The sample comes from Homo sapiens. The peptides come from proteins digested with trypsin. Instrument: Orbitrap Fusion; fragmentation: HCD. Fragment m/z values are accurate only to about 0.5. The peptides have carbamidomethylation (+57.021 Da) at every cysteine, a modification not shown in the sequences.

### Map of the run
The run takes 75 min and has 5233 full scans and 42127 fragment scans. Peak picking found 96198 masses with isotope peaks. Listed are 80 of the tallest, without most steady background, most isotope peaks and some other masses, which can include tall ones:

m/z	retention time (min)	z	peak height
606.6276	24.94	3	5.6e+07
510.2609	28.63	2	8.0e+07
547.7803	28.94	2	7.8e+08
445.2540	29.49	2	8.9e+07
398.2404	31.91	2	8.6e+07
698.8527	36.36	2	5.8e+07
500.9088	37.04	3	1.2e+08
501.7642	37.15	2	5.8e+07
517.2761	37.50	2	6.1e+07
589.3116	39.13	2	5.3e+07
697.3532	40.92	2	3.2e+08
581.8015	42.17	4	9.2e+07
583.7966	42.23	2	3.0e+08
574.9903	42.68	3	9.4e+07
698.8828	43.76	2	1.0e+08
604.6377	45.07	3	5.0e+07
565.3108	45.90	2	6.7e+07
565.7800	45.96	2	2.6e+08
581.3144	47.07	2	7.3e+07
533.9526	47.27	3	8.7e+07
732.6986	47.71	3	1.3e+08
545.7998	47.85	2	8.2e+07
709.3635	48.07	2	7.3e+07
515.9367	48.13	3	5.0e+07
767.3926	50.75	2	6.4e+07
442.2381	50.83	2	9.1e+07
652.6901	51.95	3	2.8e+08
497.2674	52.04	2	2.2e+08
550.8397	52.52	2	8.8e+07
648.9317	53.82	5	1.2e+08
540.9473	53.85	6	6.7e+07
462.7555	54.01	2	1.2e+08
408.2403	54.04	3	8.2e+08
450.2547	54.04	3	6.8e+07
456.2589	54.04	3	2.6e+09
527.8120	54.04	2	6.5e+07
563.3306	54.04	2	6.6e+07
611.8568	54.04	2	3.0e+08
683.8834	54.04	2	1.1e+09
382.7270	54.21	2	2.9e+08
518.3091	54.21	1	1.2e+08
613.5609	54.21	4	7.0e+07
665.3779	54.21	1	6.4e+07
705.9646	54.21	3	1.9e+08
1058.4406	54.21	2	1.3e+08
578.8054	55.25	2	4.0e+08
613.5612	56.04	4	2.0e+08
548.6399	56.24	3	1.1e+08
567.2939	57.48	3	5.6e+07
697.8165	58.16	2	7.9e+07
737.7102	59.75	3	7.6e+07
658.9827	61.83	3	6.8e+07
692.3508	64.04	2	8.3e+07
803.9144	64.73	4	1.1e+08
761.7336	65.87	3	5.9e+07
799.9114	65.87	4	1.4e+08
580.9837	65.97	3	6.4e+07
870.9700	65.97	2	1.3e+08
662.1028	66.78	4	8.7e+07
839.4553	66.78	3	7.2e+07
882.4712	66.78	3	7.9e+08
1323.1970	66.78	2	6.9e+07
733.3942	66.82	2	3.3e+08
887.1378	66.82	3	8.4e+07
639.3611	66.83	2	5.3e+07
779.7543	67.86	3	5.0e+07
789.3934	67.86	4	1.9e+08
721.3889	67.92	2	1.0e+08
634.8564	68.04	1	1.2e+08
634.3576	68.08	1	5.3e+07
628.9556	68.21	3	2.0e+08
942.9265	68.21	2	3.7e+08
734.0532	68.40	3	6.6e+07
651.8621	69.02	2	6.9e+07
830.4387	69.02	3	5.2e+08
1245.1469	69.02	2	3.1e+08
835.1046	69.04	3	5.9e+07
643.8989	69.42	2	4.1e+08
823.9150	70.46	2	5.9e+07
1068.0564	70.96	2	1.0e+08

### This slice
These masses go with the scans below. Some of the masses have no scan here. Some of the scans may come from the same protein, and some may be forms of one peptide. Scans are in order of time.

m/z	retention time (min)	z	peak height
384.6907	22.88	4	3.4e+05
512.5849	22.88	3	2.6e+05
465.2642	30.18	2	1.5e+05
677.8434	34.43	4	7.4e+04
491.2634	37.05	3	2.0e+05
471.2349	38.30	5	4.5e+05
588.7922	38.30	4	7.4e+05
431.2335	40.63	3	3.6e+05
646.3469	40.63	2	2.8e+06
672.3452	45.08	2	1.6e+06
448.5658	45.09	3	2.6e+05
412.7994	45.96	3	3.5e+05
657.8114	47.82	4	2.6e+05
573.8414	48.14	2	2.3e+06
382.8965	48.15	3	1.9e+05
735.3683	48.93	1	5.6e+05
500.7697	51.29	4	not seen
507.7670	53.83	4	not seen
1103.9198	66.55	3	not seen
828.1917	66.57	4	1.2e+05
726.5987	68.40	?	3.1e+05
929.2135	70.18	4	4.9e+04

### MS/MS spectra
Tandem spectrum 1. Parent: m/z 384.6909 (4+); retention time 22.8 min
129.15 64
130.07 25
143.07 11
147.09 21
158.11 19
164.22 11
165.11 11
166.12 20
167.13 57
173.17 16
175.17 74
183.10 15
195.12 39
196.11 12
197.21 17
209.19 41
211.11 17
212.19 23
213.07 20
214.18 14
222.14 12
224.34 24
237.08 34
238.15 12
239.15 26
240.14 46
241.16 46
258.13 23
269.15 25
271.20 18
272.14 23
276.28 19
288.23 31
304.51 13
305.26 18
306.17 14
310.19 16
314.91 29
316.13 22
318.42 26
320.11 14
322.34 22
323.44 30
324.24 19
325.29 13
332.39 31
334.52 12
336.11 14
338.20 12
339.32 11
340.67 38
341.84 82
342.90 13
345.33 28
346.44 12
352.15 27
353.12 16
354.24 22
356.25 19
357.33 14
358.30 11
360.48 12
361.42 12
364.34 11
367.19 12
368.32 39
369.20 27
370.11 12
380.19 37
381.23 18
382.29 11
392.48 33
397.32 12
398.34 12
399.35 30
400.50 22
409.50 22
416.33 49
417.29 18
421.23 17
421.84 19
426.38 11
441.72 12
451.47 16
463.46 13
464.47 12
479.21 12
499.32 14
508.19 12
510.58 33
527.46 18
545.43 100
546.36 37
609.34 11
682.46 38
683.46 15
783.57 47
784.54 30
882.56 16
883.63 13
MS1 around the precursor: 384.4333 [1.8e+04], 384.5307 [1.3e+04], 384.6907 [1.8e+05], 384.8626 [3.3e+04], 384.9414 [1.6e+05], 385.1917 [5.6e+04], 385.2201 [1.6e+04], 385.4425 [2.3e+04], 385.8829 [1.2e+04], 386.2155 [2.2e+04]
Peak assignments:
y1: 175.17
b2-H2O: 240.14
b2-NH3: 241.16
b2: 258.13
y2: 288.23
y8^3+: 340.67
y5^2+: 341.84
y6^2+: 392.48
y3-H2O: 398.34
y3-NH3: 399.35
y3: 416.33
y3 iso1: 417.29
y8^2+: 510.58
y4: 545.43
y4 iso1: 546.36
y5: 682.46
y5 iso1: 683.46
y6: 783.57
y6 iso1: 784.54
y7: 882.56
Shortlist: {"QEQMHVTHEQIR": "99%"}

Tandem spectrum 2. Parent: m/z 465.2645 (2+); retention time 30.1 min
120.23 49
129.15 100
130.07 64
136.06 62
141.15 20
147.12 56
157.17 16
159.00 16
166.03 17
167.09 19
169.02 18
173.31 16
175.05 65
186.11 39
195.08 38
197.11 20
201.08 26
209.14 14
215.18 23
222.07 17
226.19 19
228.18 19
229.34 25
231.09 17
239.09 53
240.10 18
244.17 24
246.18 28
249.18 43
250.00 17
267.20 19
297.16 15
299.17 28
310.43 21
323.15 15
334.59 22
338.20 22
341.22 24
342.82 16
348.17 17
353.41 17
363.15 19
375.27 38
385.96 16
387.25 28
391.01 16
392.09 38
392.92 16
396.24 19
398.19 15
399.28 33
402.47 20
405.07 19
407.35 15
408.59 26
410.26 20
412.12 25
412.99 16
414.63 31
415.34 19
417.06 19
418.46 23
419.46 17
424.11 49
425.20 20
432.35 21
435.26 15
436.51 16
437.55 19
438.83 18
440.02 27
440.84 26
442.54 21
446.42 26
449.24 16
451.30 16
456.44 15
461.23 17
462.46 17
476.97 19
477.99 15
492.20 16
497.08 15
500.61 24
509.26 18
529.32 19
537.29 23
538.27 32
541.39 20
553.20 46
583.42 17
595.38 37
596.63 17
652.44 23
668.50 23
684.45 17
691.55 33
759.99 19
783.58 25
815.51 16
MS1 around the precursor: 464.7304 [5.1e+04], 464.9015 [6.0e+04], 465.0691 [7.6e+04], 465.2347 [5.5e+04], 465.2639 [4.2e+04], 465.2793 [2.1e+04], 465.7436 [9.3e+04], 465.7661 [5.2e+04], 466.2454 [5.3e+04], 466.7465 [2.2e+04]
Peak assignments:
F immonium: 120.23
y1-H2O: 129.15
y1: 147.12
y2-H2O: 228.18
b2: 239.09
y2: 246.18
y3-H2O: 375.27
b4: 424.11
b4 iso1: 425.20
parent-H2O^2+: 456.44
b5: 537.29
y6: 691.55
Shortlist: {"THANLFVK": "99%"}

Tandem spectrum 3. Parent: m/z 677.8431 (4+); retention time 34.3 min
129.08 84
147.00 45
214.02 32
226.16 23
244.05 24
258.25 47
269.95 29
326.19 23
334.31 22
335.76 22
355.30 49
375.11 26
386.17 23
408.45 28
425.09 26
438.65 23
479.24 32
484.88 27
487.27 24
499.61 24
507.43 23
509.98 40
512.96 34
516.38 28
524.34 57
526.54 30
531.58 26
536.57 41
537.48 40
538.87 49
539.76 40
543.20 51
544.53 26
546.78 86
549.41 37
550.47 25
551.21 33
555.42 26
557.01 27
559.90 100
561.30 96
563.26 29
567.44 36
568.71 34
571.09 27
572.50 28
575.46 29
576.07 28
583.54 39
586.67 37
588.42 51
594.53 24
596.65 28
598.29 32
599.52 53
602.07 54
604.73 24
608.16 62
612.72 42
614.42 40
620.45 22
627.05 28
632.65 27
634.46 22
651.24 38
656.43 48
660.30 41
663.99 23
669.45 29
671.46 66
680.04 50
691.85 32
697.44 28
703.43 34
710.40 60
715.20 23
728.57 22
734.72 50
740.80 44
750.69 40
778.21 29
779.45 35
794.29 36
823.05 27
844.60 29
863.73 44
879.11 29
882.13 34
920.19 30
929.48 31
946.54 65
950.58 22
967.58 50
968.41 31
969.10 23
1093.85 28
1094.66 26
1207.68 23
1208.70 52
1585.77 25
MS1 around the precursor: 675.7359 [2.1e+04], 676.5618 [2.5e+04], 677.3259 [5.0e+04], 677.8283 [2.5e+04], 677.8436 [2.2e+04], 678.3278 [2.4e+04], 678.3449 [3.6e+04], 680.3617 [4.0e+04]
Peak assignments: no ion series assigned
Shortlist: unidentified

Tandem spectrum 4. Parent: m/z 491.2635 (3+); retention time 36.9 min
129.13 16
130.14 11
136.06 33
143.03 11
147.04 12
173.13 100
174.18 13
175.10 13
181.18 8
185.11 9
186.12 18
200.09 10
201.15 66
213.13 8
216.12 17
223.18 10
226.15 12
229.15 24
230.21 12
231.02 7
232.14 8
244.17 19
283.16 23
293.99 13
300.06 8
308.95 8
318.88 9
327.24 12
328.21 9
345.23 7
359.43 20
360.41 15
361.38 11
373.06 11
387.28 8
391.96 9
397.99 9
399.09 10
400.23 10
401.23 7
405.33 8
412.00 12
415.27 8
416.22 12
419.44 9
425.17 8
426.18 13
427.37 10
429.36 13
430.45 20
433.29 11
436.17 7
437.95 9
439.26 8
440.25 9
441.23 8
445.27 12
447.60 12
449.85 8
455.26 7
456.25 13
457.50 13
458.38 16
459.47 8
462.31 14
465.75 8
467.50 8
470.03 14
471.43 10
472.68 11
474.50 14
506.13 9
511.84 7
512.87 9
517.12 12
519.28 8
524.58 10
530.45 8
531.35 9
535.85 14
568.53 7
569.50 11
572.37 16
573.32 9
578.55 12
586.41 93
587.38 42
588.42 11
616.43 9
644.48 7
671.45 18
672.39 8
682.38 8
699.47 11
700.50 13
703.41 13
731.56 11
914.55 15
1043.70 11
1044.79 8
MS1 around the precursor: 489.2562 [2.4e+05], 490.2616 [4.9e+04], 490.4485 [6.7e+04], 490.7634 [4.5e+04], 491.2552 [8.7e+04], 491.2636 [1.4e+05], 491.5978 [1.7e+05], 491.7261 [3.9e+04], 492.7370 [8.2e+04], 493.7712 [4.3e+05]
Peak assignments:
y1-H2O: 129.13
a2: 173.13
b2: 201.15
b7^2+: 387.28
y7-H2O^2+: 405.33
b4: 429.36
y5: 586.41
y5 iso1: 587.38
y6: 699.47
y8: 914.55
y9: 1043.70
y9 iso1: 1044.79
Shortlist: {"SLVEESQLPEGRK": "99%"}

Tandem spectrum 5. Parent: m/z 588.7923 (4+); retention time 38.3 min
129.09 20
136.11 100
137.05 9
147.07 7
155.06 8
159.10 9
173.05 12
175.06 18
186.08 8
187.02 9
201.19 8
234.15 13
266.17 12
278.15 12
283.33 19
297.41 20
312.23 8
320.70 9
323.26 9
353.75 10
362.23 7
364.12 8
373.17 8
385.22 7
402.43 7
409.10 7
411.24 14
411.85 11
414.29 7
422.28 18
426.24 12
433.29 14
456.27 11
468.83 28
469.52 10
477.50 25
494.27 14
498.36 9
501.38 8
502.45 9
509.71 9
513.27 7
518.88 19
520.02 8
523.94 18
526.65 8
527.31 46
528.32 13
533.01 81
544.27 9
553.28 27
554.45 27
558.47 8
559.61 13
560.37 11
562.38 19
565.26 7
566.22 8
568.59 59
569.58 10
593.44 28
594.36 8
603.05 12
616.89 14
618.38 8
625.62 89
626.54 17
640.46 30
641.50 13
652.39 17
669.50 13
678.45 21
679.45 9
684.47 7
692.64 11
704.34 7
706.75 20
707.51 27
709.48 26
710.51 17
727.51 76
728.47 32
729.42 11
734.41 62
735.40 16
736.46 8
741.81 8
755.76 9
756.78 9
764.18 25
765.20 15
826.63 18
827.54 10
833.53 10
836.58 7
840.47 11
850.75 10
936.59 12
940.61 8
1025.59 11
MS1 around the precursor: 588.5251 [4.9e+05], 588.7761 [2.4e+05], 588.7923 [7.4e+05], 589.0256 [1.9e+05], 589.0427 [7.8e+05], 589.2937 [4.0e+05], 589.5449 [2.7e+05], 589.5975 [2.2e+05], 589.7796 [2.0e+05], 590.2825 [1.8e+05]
Peak assignments:
Y immonium: 136.11
b5^2+: 297.41
y2: 312.23
b3: 385.22
y3: 426.24
b4: 456.27
b8^2+: 468.83
y4: 527.31
y4 iso1: 528.32
b9^2+: 533.01
b10^2+: 568.59
b5: 593.44
b5 iso1: 594.36
b11^2+: 625.62
y5: 640.46
y5 iso1: 641.50
y6: 727.51
y6 iso1: 728.47
b13^2+: 764.18
y7: 826.63
y7 iso1: 827.54
b8: 936.59
y8: 940.61
Shortlist: {"IRDAHLDDQANYNVSLTNHR": "99%"}

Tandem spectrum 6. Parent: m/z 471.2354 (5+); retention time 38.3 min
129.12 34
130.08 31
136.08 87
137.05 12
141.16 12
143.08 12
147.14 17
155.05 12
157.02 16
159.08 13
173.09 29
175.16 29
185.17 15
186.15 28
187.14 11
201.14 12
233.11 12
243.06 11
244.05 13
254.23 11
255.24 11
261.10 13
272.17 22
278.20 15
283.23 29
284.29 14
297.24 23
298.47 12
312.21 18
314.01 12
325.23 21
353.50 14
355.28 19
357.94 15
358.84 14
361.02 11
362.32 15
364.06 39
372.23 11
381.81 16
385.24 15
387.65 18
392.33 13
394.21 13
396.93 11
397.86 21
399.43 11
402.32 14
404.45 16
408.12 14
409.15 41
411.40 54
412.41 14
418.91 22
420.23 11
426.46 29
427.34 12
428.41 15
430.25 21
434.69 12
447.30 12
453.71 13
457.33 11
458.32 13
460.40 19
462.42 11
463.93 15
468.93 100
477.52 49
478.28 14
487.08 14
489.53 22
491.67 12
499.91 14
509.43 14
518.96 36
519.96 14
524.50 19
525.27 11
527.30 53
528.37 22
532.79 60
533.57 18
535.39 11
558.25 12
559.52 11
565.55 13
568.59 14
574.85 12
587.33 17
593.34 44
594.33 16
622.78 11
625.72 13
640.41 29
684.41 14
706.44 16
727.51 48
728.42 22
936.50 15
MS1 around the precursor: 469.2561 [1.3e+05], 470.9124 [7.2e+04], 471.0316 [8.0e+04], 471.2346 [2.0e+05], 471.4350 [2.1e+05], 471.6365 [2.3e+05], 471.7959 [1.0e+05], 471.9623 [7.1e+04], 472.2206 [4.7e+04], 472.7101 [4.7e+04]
The same neutral mass as scan 5, in a different charge state and at about the same time. Shared peaks include that scan's b8, b8^2+, b9^2+, b10^2+, y2, y4, y5 and y6.
Peak assignments:
Y immonium: 136.08
y1: 175.16
b5^2+: 297.24
y2: 312.21
b3: 385.24
b7^2+: 411.40
b8^2+: 468.93
y4: 527.30
y4 iso1: 528.37
b9^2+: 532.79
b10^2+: 568.59
b5: 593.34
b5 iso1: 594.33
y5: 640.41
b6: 706.44
y6: 727.51
y6 iso1: 728.42
b8: 936.50
Shortlist: {"IRDAHLDDQANYNVSLTNHR": "99%"}

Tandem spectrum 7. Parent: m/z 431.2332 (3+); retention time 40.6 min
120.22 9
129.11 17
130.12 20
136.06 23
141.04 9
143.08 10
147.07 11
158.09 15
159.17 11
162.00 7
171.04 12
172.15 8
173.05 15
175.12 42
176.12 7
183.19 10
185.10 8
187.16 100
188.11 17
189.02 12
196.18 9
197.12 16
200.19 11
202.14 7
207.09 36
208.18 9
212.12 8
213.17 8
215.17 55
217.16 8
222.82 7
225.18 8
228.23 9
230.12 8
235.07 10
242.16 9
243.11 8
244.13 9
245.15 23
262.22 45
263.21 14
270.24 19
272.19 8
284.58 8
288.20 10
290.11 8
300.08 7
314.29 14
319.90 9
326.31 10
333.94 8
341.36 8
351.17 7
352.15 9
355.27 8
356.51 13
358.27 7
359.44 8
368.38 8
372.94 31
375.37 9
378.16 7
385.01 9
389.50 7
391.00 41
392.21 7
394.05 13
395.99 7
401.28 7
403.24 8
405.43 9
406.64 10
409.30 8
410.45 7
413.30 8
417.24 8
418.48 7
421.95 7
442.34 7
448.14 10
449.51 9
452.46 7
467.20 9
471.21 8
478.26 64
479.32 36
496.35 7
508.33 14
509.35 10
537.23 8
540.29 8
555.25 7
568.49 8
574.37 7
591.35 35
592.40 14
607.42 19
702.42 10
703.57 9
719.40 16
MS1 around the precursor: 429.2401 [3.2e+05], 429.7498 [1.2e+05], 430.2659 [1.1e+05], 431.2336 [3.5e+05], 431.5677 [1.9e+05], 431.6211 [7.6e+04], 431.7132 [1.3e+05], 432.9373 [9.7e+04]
Peak assignments:
y1: 175.12
a2: 187.16
b2-H2O: 197.12
b2: 215.17
y2-H2O: 244.13
y2-NH3: 245.15
y2: 262.22
b3: 314.29
b4: 401.28
y4: 478.26
y5: 591.35
y5 iso1: 592.40
y6: 719.40
Shortlist: {"TIVSTAQISESR": "99%"}

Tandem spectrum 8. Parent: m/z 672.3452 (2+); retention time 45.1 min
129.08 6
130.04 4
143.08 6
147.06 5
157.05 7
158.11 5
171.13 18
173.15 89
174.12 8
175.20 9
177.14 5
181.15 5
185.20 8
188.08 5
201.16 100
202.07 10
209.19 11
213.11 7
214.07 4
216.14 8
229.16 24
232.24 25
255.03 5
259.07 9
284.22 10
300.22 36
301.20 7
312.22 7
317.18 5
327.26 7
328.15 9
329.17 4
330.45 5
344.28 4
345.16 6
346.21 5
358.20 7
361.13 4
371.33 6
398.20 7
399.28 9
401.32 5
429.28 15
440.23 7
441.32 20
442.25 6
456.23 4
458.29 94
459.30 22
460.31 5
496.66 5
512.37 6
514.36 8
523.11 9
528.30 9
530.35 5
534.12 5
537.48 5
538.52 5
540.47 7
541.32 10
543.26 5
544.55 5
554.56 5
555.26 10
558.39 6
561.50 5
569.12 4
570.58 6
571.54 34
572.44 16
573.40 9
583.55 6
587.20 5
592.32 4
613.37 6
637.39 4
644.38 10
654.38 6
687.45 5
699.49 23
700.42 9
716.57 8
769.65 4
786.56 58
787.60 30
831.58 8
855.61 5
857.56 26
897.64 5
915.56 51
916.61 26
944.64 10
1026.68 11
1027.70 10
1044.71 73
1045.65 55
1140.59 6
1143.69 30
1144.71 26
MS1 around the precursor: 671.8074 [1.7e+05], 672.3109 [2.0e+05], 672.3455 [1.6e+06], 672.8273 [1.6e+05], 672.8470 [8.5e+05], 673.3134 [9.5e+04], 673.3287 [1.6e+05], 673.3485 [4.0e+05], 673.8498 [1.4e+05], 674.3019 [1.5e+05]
Relative to scan 4, the neutral mass is about 128.09 Da lighter. Recurring here: that scan's b2 and b4. Moved by the same mass: scan 4's y5 to 458.29 (y4 here), y6 to 571.54 (y5 here), y8 to 786.56 (y7 here), y9 to 915.56 (y8 here).
Peak assignments:
a2: 173.15
y1: 175.20
b2: 201.16
y2: 232.24
b3: 300.22
y3-NH3: 344.28
a4: 401.32
b4: 429.28
y4-NH3: 441.32
y4-NH3 iso1: 442.25
y4: 458.29
y4 iso1: 459.30
y9^2+: 523.11
a5: 530.35
b5-NH3: 541.32
b5: 558.39
y5: 571.54
y6: 699.49
y6 iso1: 700.42
y7: 786.56
y7 iso1: 787.60
y8-H2O: 897.64
y8: 915.56
y8 iso1: 916.61
y9-H2O: 1026.68
y9: 1044.71
y9 iso1: 1045.65
y10: 1143.69
y10 iso1: 1144.71
Shortlist: {"SLVEESQLPEGR": "99%"}

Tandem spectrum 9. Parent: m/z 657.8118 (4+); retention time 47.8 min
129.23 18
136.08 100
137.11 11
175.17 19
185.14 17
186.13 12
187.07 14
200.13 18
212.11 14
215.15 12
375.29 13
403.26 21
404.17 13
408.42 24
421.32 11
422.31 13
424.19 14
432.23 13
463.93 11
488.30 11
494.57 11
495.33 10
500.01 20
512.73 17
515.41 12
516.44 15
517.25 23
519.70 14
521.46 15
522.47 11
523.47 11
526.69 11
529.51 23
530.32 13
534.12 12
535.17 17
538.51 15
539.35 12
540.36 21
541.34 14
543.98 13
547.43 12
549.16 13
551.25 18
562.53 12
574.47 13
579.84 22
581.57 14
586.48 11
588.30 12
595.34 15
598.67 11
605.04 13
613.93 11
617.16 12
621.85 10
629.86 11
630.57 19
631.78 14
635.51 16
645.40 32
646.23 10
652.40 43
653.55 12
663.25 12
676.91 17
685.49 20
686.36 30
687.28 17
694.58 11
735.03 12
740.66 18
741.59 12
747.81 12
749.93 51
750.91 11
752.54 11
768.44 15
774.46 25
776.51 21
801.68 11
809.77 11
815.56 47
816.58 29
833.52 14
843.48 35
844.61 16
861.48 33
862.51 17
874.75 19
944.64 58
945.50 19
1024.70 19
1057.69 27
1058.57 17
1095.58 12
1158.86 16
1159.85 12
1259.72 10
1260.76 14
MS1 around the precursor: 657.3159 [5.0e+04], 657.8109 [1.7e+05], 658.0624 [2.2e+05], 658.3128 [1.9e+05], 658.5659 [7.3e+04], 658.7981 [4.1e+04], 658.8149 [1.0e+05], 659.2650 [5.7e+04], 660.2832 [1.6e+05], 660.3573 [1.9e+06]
Peak assignments:
Y immonium: 136.08
y1: 175.17
b4-H2O: 403.26
b4: 421.32
y3: 432.23
y4: 595.34
b6-H2O: 645.40
b6-H2O iso1: 646.23
y5: 652.40
y5 iso1: 653.55
b12^2+ or y11-H2O^2+: 685.49
y11^2+: 694.58
b7-H2O: 774.46
y6: 815.56
y6 iso1: 816.58
b8-H2O: 861.48
b8-H2O iso1: 862.51
y7: 944.64
y7 iso1: 945.50
y8: 1057.69
y8 iso1: 1058.57
b10-H2O or y18-H2O^2+: 1095.58
y9: 1158.86
y9 iso1: 1159.85
y10: 1259.72
Shortlist: {"EPGHLEESYAQQTTLEYGYKER": "99%"}

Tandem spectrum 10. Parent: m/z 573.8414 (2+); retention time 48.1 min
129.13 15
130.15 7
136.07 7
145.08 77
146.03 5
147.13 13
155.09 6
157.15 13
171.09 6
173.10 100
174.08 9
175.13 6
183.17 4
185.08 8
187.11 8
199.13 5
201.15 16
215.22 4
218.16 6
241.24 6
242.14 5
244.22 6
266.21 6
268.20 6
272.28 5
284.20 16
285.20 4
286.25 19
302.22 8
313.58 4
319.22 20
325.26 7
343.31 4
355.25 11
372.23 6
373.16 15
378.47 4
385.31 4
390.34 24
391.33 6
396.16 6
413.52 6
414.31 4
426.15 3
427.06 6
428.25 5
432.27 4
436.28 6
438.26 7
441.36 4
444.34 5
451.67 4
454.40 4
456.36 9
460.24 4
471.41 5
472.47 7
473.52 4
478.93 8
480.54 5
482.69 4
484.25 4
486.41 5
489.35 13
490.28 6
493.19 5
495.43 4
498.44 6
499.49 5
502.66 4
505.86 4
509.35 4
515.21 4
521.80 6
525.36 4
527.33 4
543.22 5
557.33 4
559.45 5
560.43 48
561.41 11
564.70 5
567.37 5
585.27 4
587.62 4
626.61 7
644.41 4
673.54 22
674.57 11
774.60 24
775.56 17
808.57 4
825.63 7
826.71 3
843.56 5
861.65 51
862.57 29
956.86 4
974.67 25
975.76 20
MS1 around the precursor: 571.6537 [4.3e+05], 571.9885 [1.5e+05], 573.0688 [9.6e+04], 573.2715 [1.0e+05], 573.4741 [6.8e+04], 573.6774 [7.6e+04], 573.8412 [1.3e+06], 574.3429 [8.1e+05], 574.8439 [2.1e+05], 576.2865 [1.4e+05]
Peak assignments:
y1-H2O: 129.13
a2: 145.08
y1: 147.13
b2-H2O: 155.09
b2: 173.10
y2-NH3: 201.15
y2: 218.16
b3-H2O: 268.20
b3: 286.25
y3-NH3: 302.22
y3: 319.22
b4-H2O: 355.25
b4: 373.16
y4: 390.34
y4 iso1: 391.33
b5-H2O: 456.36
y5-H2O: 471.41
y5: 489.35
y6: 560.43
y6 iso1: 561.41
y7: 673.54
y7 iso1: 674.57
y8: 774.60
y9-H2O: 843.56
y9: 861.65
y9 iso1: 862.57
y10: 974.67
y10 iso1: 975.76
Shortlist: {"TALSTIAVATAK": "99%"}

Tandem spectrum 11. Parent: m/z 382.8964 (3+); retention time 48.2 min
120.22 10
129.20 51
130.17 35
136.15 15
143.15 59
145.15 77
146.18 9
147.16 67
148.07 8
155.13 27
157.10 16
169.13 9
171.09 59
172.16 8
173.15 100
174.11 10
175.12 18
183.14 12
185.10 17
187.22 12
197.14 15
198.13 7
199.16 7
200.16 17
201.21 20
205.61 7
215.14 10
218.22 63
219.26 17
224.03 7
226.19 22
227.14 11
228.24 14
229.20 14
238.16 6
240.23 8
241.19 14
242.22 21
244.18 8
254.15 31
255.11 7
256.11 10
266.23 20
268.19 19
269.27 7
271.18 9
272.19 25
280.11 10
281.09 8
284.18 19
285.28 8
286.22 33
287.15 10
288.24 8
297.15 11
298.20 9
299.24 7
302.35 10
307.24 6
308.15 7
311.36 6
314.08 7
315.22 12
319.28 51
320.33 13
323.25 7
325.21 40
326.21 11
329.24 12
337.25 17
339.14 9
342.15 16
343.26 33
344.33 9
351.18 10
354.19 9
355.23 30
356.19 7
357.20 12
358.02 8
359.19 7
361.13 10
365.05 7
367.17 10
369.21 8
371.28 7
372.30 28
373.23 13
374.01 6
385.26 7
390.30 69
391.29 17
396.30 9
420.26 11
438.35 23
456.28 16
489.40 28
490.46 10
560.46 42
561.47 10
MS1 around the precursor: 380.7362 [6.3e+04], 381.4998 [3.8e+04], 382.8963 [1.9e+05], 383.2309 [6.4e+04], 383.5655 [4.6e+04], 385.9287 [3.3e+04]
The same neutral mass as scan 10, at another charge and at about the same time. The peaks in common include that scan's b2, b3, y1, y2, y3, y4, y5 and y6.
Peak assignments:
y1-H2O: 129.20
a2: 145.15
y1: 147.16
b2-H2O: 155.13
b2: 173.15
y2-H2O: 200.16
y2-NH3: 201.21
y2: 218.22
b3-H2O: 268.19
b3: 286.22
y3: 319.28
y7^2+: 337.25
b4-H2O: 355.23
b4-H2O iso1: 356.19
y4-H2O: 372.30
y4: 390.30
y4 iso1: 391.29
b5-H2O or b10-H2O^2+: 456.28
y5: 489.40
y5 iso1: 490.46
y6: 560.46
y6 iso1: 561.47
Shortlist: {"TALSTIAVATAK": "99%"}

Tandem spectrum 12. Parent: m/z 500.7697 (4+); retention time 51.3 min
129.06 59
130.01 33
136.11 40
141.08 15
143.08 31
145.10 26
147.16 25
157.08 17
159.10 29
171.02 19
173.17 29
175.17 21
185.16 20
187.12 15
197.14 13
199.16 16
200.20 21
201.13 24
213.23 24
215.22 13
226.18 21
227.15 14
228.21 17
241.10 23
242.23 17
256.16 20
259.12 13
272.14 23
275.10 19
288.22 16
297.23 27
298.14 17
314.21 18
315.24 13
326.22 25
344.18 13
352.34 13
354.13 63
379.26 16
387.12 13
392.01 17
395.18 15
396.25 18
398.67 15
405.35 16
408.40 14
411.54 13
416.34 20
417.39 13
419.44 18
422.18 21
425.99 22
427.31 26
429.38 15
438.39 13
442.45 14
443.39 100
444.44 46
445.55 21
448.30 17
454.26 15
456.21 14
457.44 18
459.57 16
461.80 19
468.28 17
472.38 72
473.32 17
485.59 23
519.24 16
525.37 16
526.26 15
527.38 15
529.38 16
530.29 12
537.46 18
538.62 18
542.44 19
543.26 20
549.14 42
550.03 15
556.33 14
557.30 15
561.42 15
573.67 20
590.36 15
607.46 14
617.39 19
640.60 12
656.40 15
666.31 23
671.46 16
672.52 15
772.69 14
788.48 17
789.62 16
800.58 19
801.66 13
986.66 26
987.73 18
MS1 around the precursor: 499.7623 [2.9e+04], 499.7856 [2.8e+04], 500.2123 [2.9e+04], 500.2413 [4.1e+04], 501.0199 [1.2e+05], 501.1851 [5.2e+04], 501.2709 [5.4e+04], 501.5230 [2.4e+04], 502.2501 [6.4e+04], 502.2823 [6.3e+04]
Peak assignments:
y1-H2O: 129.06
y1: 147.16
b2: 173.17
y4: 443.39
y5: 542.44
b6: 561.42
y11^2+: 607.46
b7-H2O or b13-H2O^2+: 656.40
y6: 671.46
y7: 800.58
y9: 986.66
y9 iso1: 987.73
Shortlist: {"ATSTAELLVQGEEEVPAKK": "99%"}

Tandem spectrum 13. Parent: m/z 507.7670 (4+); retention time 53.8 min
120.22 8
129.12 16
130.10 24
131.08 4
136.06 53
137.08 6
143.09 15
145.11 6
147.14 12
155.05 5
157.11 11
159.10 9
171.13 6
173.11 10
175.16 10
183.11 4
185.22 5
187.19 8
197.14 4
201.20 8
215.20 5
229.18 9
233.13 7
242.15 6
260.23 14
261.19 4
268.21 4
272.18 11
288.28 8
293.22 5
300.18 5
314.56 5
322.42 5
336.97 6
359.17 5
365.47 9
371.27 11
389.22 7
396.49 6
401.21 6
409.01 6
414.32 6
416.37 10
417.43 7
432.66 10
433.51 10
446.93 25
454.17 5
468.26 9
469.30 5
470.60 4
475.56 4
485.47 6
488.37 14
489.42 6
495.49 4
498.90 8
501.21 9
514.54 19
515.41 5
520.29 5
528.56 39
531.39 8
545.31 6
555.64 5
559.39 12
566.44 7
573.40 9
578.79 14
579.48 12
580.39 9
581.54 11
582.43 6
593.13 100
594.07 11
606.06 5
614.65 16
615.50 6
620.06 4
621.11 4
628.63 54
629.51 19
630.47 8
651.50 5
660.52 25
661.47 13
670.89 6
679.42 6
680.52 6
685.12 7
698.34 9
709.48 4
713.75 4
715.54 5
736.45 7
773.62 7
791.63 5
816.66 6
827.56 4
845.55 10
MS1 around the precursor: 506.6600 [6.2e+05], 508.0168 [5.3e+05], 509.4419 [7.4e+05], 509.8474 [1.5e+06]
Peak assignments:
a1 or y1-H2O: 129.12
y1-NH3: 130.10
Y immonium: 136.06
y1: 147.14
b2^2+: 157.11
y2: 260.23
b4^2+: 272.18
b6^2+: 365.47
y3-H2O: 371.27
y3: 389.22
b3: 414.32
b7^2+: 446.93
y4: 488.37
y4 iso1: 489.42
b13^3+: 514.54
b8^2+: 528.56
y5: 559.39
b9^2+: 593.13
b10^2+: 628.63
y6: 660.52
y6 iso1: 661.47
Shortlist: {"RRTEEGYYEAITAVELK": "99%"}

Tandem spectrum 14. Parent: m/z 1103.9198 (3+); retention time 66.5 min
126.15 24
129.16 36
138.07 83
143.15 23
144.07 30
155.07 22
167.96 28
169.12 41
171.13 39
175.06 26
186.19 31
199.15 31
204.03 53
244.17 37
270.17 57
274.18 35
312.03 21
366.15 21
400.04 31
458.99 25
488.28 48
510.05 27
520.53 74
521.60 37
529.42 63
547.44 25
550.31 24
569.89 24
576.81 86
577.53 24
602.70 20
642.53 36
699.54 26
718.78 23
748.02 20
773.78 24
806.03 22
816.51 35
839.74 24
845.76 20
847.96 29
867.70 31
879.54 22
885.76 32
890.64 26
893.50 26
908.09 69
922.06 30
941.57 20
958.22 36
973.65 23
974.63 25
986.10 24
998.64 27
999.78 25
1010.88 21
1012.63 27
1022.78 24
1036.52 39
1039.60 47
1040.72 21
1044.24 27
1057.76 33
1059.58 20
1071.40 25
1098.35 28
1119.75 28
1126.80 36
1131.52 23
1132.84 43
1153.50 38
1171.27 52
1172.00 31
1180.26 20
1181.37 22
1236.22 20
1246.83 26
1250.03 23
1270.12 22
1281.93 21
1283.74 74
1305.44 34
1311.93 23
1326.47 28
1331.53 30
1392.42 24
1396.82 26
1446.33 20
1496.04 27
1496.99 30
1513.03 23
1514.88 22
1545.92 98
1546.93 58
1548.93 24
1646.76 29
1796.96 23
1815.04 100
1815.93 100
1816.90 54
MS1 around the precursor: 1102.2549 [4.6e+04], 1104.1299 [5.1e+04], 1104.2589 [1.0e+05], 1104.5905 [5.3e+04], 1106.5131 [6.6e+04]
Peak assignments:
a2: 171.13
y1: 175.06
b2: 199.15
y4: 488.28
b10^2+: 529.42
b12^2+: 642.53
y14^2+: 773.78
y17^2+: 908.09
y8: 973.65
b10-H2O: 1039.60
b10-H2O iso1: 1040.72
b10: 1057.76
parent-H2O^3+: 1098.35
y11: 1246.83
b12: 1283.74
b13: 1396.82
b14: 1496.04
b14 iso1: 1496.99
y14: 1545.92
y14 iso1: 1546.93
y15: 1646.76
y17: 1815.04
y17 iso1: 1815.93
Shortlist: {"VVIKEDGTQSLIIVPATPSDSGEWTVVAQNR": "90%"}

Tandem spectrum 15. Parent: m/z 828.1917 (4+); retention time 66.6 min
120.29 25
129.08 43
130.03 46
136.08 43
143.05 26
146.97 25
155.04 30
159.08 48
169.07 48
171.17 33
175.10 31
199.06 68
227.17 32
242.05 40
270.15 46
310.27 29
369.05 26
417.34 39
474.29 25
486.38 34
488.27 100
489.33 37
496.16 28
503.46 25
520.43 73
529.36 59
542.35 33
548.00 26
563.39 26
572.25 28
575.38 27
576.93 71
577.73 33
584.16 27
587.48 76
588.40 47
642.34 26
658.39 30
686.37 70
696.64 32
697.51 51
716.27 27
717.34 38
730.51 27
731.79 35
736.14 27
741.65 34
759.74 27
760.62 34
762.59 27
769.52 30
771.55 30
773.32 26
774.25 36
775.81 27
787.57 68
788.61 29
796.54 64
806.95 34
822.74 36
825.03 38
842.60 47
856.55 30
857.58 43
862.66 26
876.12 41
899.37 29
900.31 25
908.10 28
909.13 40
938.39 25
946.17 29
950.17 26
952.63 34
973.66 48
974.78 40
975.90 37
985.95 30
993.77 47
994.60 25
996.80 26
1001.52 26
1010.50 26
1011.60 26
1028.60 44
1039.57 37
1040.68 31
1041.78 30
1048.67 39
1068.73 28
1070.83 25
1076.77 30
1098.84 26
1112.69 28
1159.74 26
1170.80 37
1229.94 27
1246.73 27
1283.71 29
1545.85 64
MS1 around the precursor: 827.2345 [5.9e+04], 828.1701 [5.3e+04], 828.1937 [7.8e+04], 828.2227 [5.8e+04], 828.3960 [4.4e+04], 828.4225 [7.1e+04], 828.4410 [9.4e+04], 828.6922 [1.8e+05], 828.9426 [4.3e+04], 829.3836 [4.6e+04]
The same neutral mass as scan 14, in a different charge state and at about the same time. The peaks in common include scan 14's b10^2+, b12, y1, y4, y8, y11, y14 and y17^2+.
Peak assignments:
W immonium: 159.08
a2: 171.17
y1: 175.10
y3: 417.34
y4: 488.27
y4 iso1: 489.33
b10^2+: 529.36
y5: 587.48
y6: 686.37
b7: 741.65
y7: 787.57
y7 iso1: 788.61
b8: 842.60
y17^2+: 908.10
b9-H2O: 952.63
y8: 973.66
y20^2+: 1070.83
y10: 1159.74
y22^2+ or b11: 1170.80
y11: 1246.73
b12: 1283.71
y14: 1545.85
Shortlist: {"VVIKEDGTQSLIIVPATPSDSGEWTVVAQNR": "99%"}

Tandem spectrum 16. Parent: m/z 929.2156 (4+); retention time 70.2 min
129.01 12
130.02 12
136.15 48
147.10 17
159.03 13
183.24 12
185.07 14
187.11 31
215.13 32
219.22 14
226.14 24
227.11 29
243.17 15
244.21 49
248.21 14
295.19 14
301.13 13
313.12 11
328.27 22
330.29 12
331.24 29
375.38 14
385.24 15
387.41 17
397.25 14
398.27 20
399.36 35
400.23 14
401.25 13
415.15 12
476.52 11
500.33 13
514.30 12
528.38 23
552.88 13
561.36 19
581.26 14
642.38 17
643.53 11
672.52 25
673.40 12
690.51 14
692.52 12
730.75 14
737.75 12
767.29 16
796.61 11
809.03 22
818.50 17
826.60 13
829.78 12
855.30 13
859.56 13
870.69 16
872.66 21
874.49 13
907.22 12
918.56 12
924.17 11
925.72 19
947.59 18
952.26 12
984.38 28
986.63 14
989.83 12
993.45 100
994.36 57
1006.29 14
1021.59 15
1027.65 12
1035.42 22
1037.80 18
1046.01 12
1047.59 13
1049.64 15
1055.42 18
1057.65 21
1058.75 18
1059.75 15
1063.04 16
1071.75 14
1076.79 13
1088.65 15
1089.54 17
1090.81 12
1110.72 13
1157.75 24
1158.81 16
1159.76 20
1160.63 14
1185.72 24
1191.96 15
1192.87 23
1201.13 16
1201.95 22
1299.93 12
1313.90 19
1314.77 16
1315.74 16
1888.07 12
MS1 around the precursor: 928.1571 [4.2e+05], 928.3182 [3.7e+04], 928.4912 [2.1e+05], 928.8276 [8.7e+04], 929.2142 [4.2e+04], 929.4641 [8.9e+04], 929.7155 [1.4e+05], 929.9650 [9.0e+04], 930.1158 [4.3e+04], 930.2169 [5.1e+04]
Peak assignments:
Y immonium: 136.15
y1: 147.10
a2: 187.11
b2: 215.13
y2: 244.21
b3: 328.27
y3: 331.24
b4: 399.36
b5: 528.38
y6: 672.52
y6 iso1: 673.40
y8: 872.66
y18^2+: 993.45
y19^2+: 1057.65
b10: 1088.65
y21^2+: 1157.75
y11: 1159.76
y11 iso1: 1160.63
b11: 1185.72
y22^2+: 1201.13
y24^2+: 1313.90
y17: 1888.07
Shortlist: {"TLLAEPEGNYPQSSIEPPMHSYLTSVAEEVLSPK": "99%"}

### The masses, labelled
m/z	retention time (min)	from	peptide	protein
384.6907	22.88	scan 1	QEQMHVTHEQIR	TTN
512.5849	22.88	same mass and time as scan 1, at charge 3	QEQMHVTHEQIR	TTN
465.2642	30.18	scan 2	THANLFVK	TTN
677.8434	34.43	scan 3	not assigned	-
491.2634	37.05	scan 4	SLVEESQLPEGRK	TTN
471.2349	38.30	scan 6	IRDAHLDDQANYNVSLTNHR	TTN
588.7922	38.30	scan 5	IRDAHLDDQANYNVSLTNHR	TTN
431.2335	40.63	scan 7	TIVSTAQISESR	TTN
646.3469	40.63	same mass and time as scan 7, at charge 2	TIVSTAQISESR	TTN
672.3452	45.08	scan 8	SLVEESQLPEGR	TTN
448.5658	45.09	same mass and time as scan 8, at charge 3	SLVEESQLPEGR	TTN
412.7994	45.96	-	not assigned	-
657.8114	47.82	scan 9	EPGHLEESYAQQTTLEYGYKER	TTN
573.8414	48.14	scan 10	TALSTIAVATAK	TTN
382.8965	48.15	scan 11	TALSTIAVATAK	TTN
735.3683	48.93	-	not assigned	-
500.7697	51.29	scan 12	ATSTAELLVQGEEEVPAKK	TTN
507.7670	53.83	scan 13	RRTEEGYYEAITAVELK	TTN
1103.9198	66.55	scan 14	VVIKEDGTQSLIIVPATPSDSGEWTVVAQNR	TTN
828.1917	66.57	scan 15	VVIKEDGTQSLIIVPATPSDSGEWTVVAQNR	TTN
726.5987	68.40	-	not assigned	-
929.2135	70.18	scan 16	TLLAEPEGNYPQSSIEPPMHSYLTSVAEEVLSPK	TTN

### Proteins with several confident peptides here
- Scans 1, 2, 4, 5, 6, 7, 8, 9, 10, 11, 12, 13, 14, 15 and 16: 12 peptides of Titin (TTN, Q8WZ42). These scans cover residues 185-203, 206-217, 503-514, 654-665, 719-740, 1505-1535, 1799-1811, 2003-2019, 3887-3920, 13201-13208 and 13625-13644 of its 34350 residues.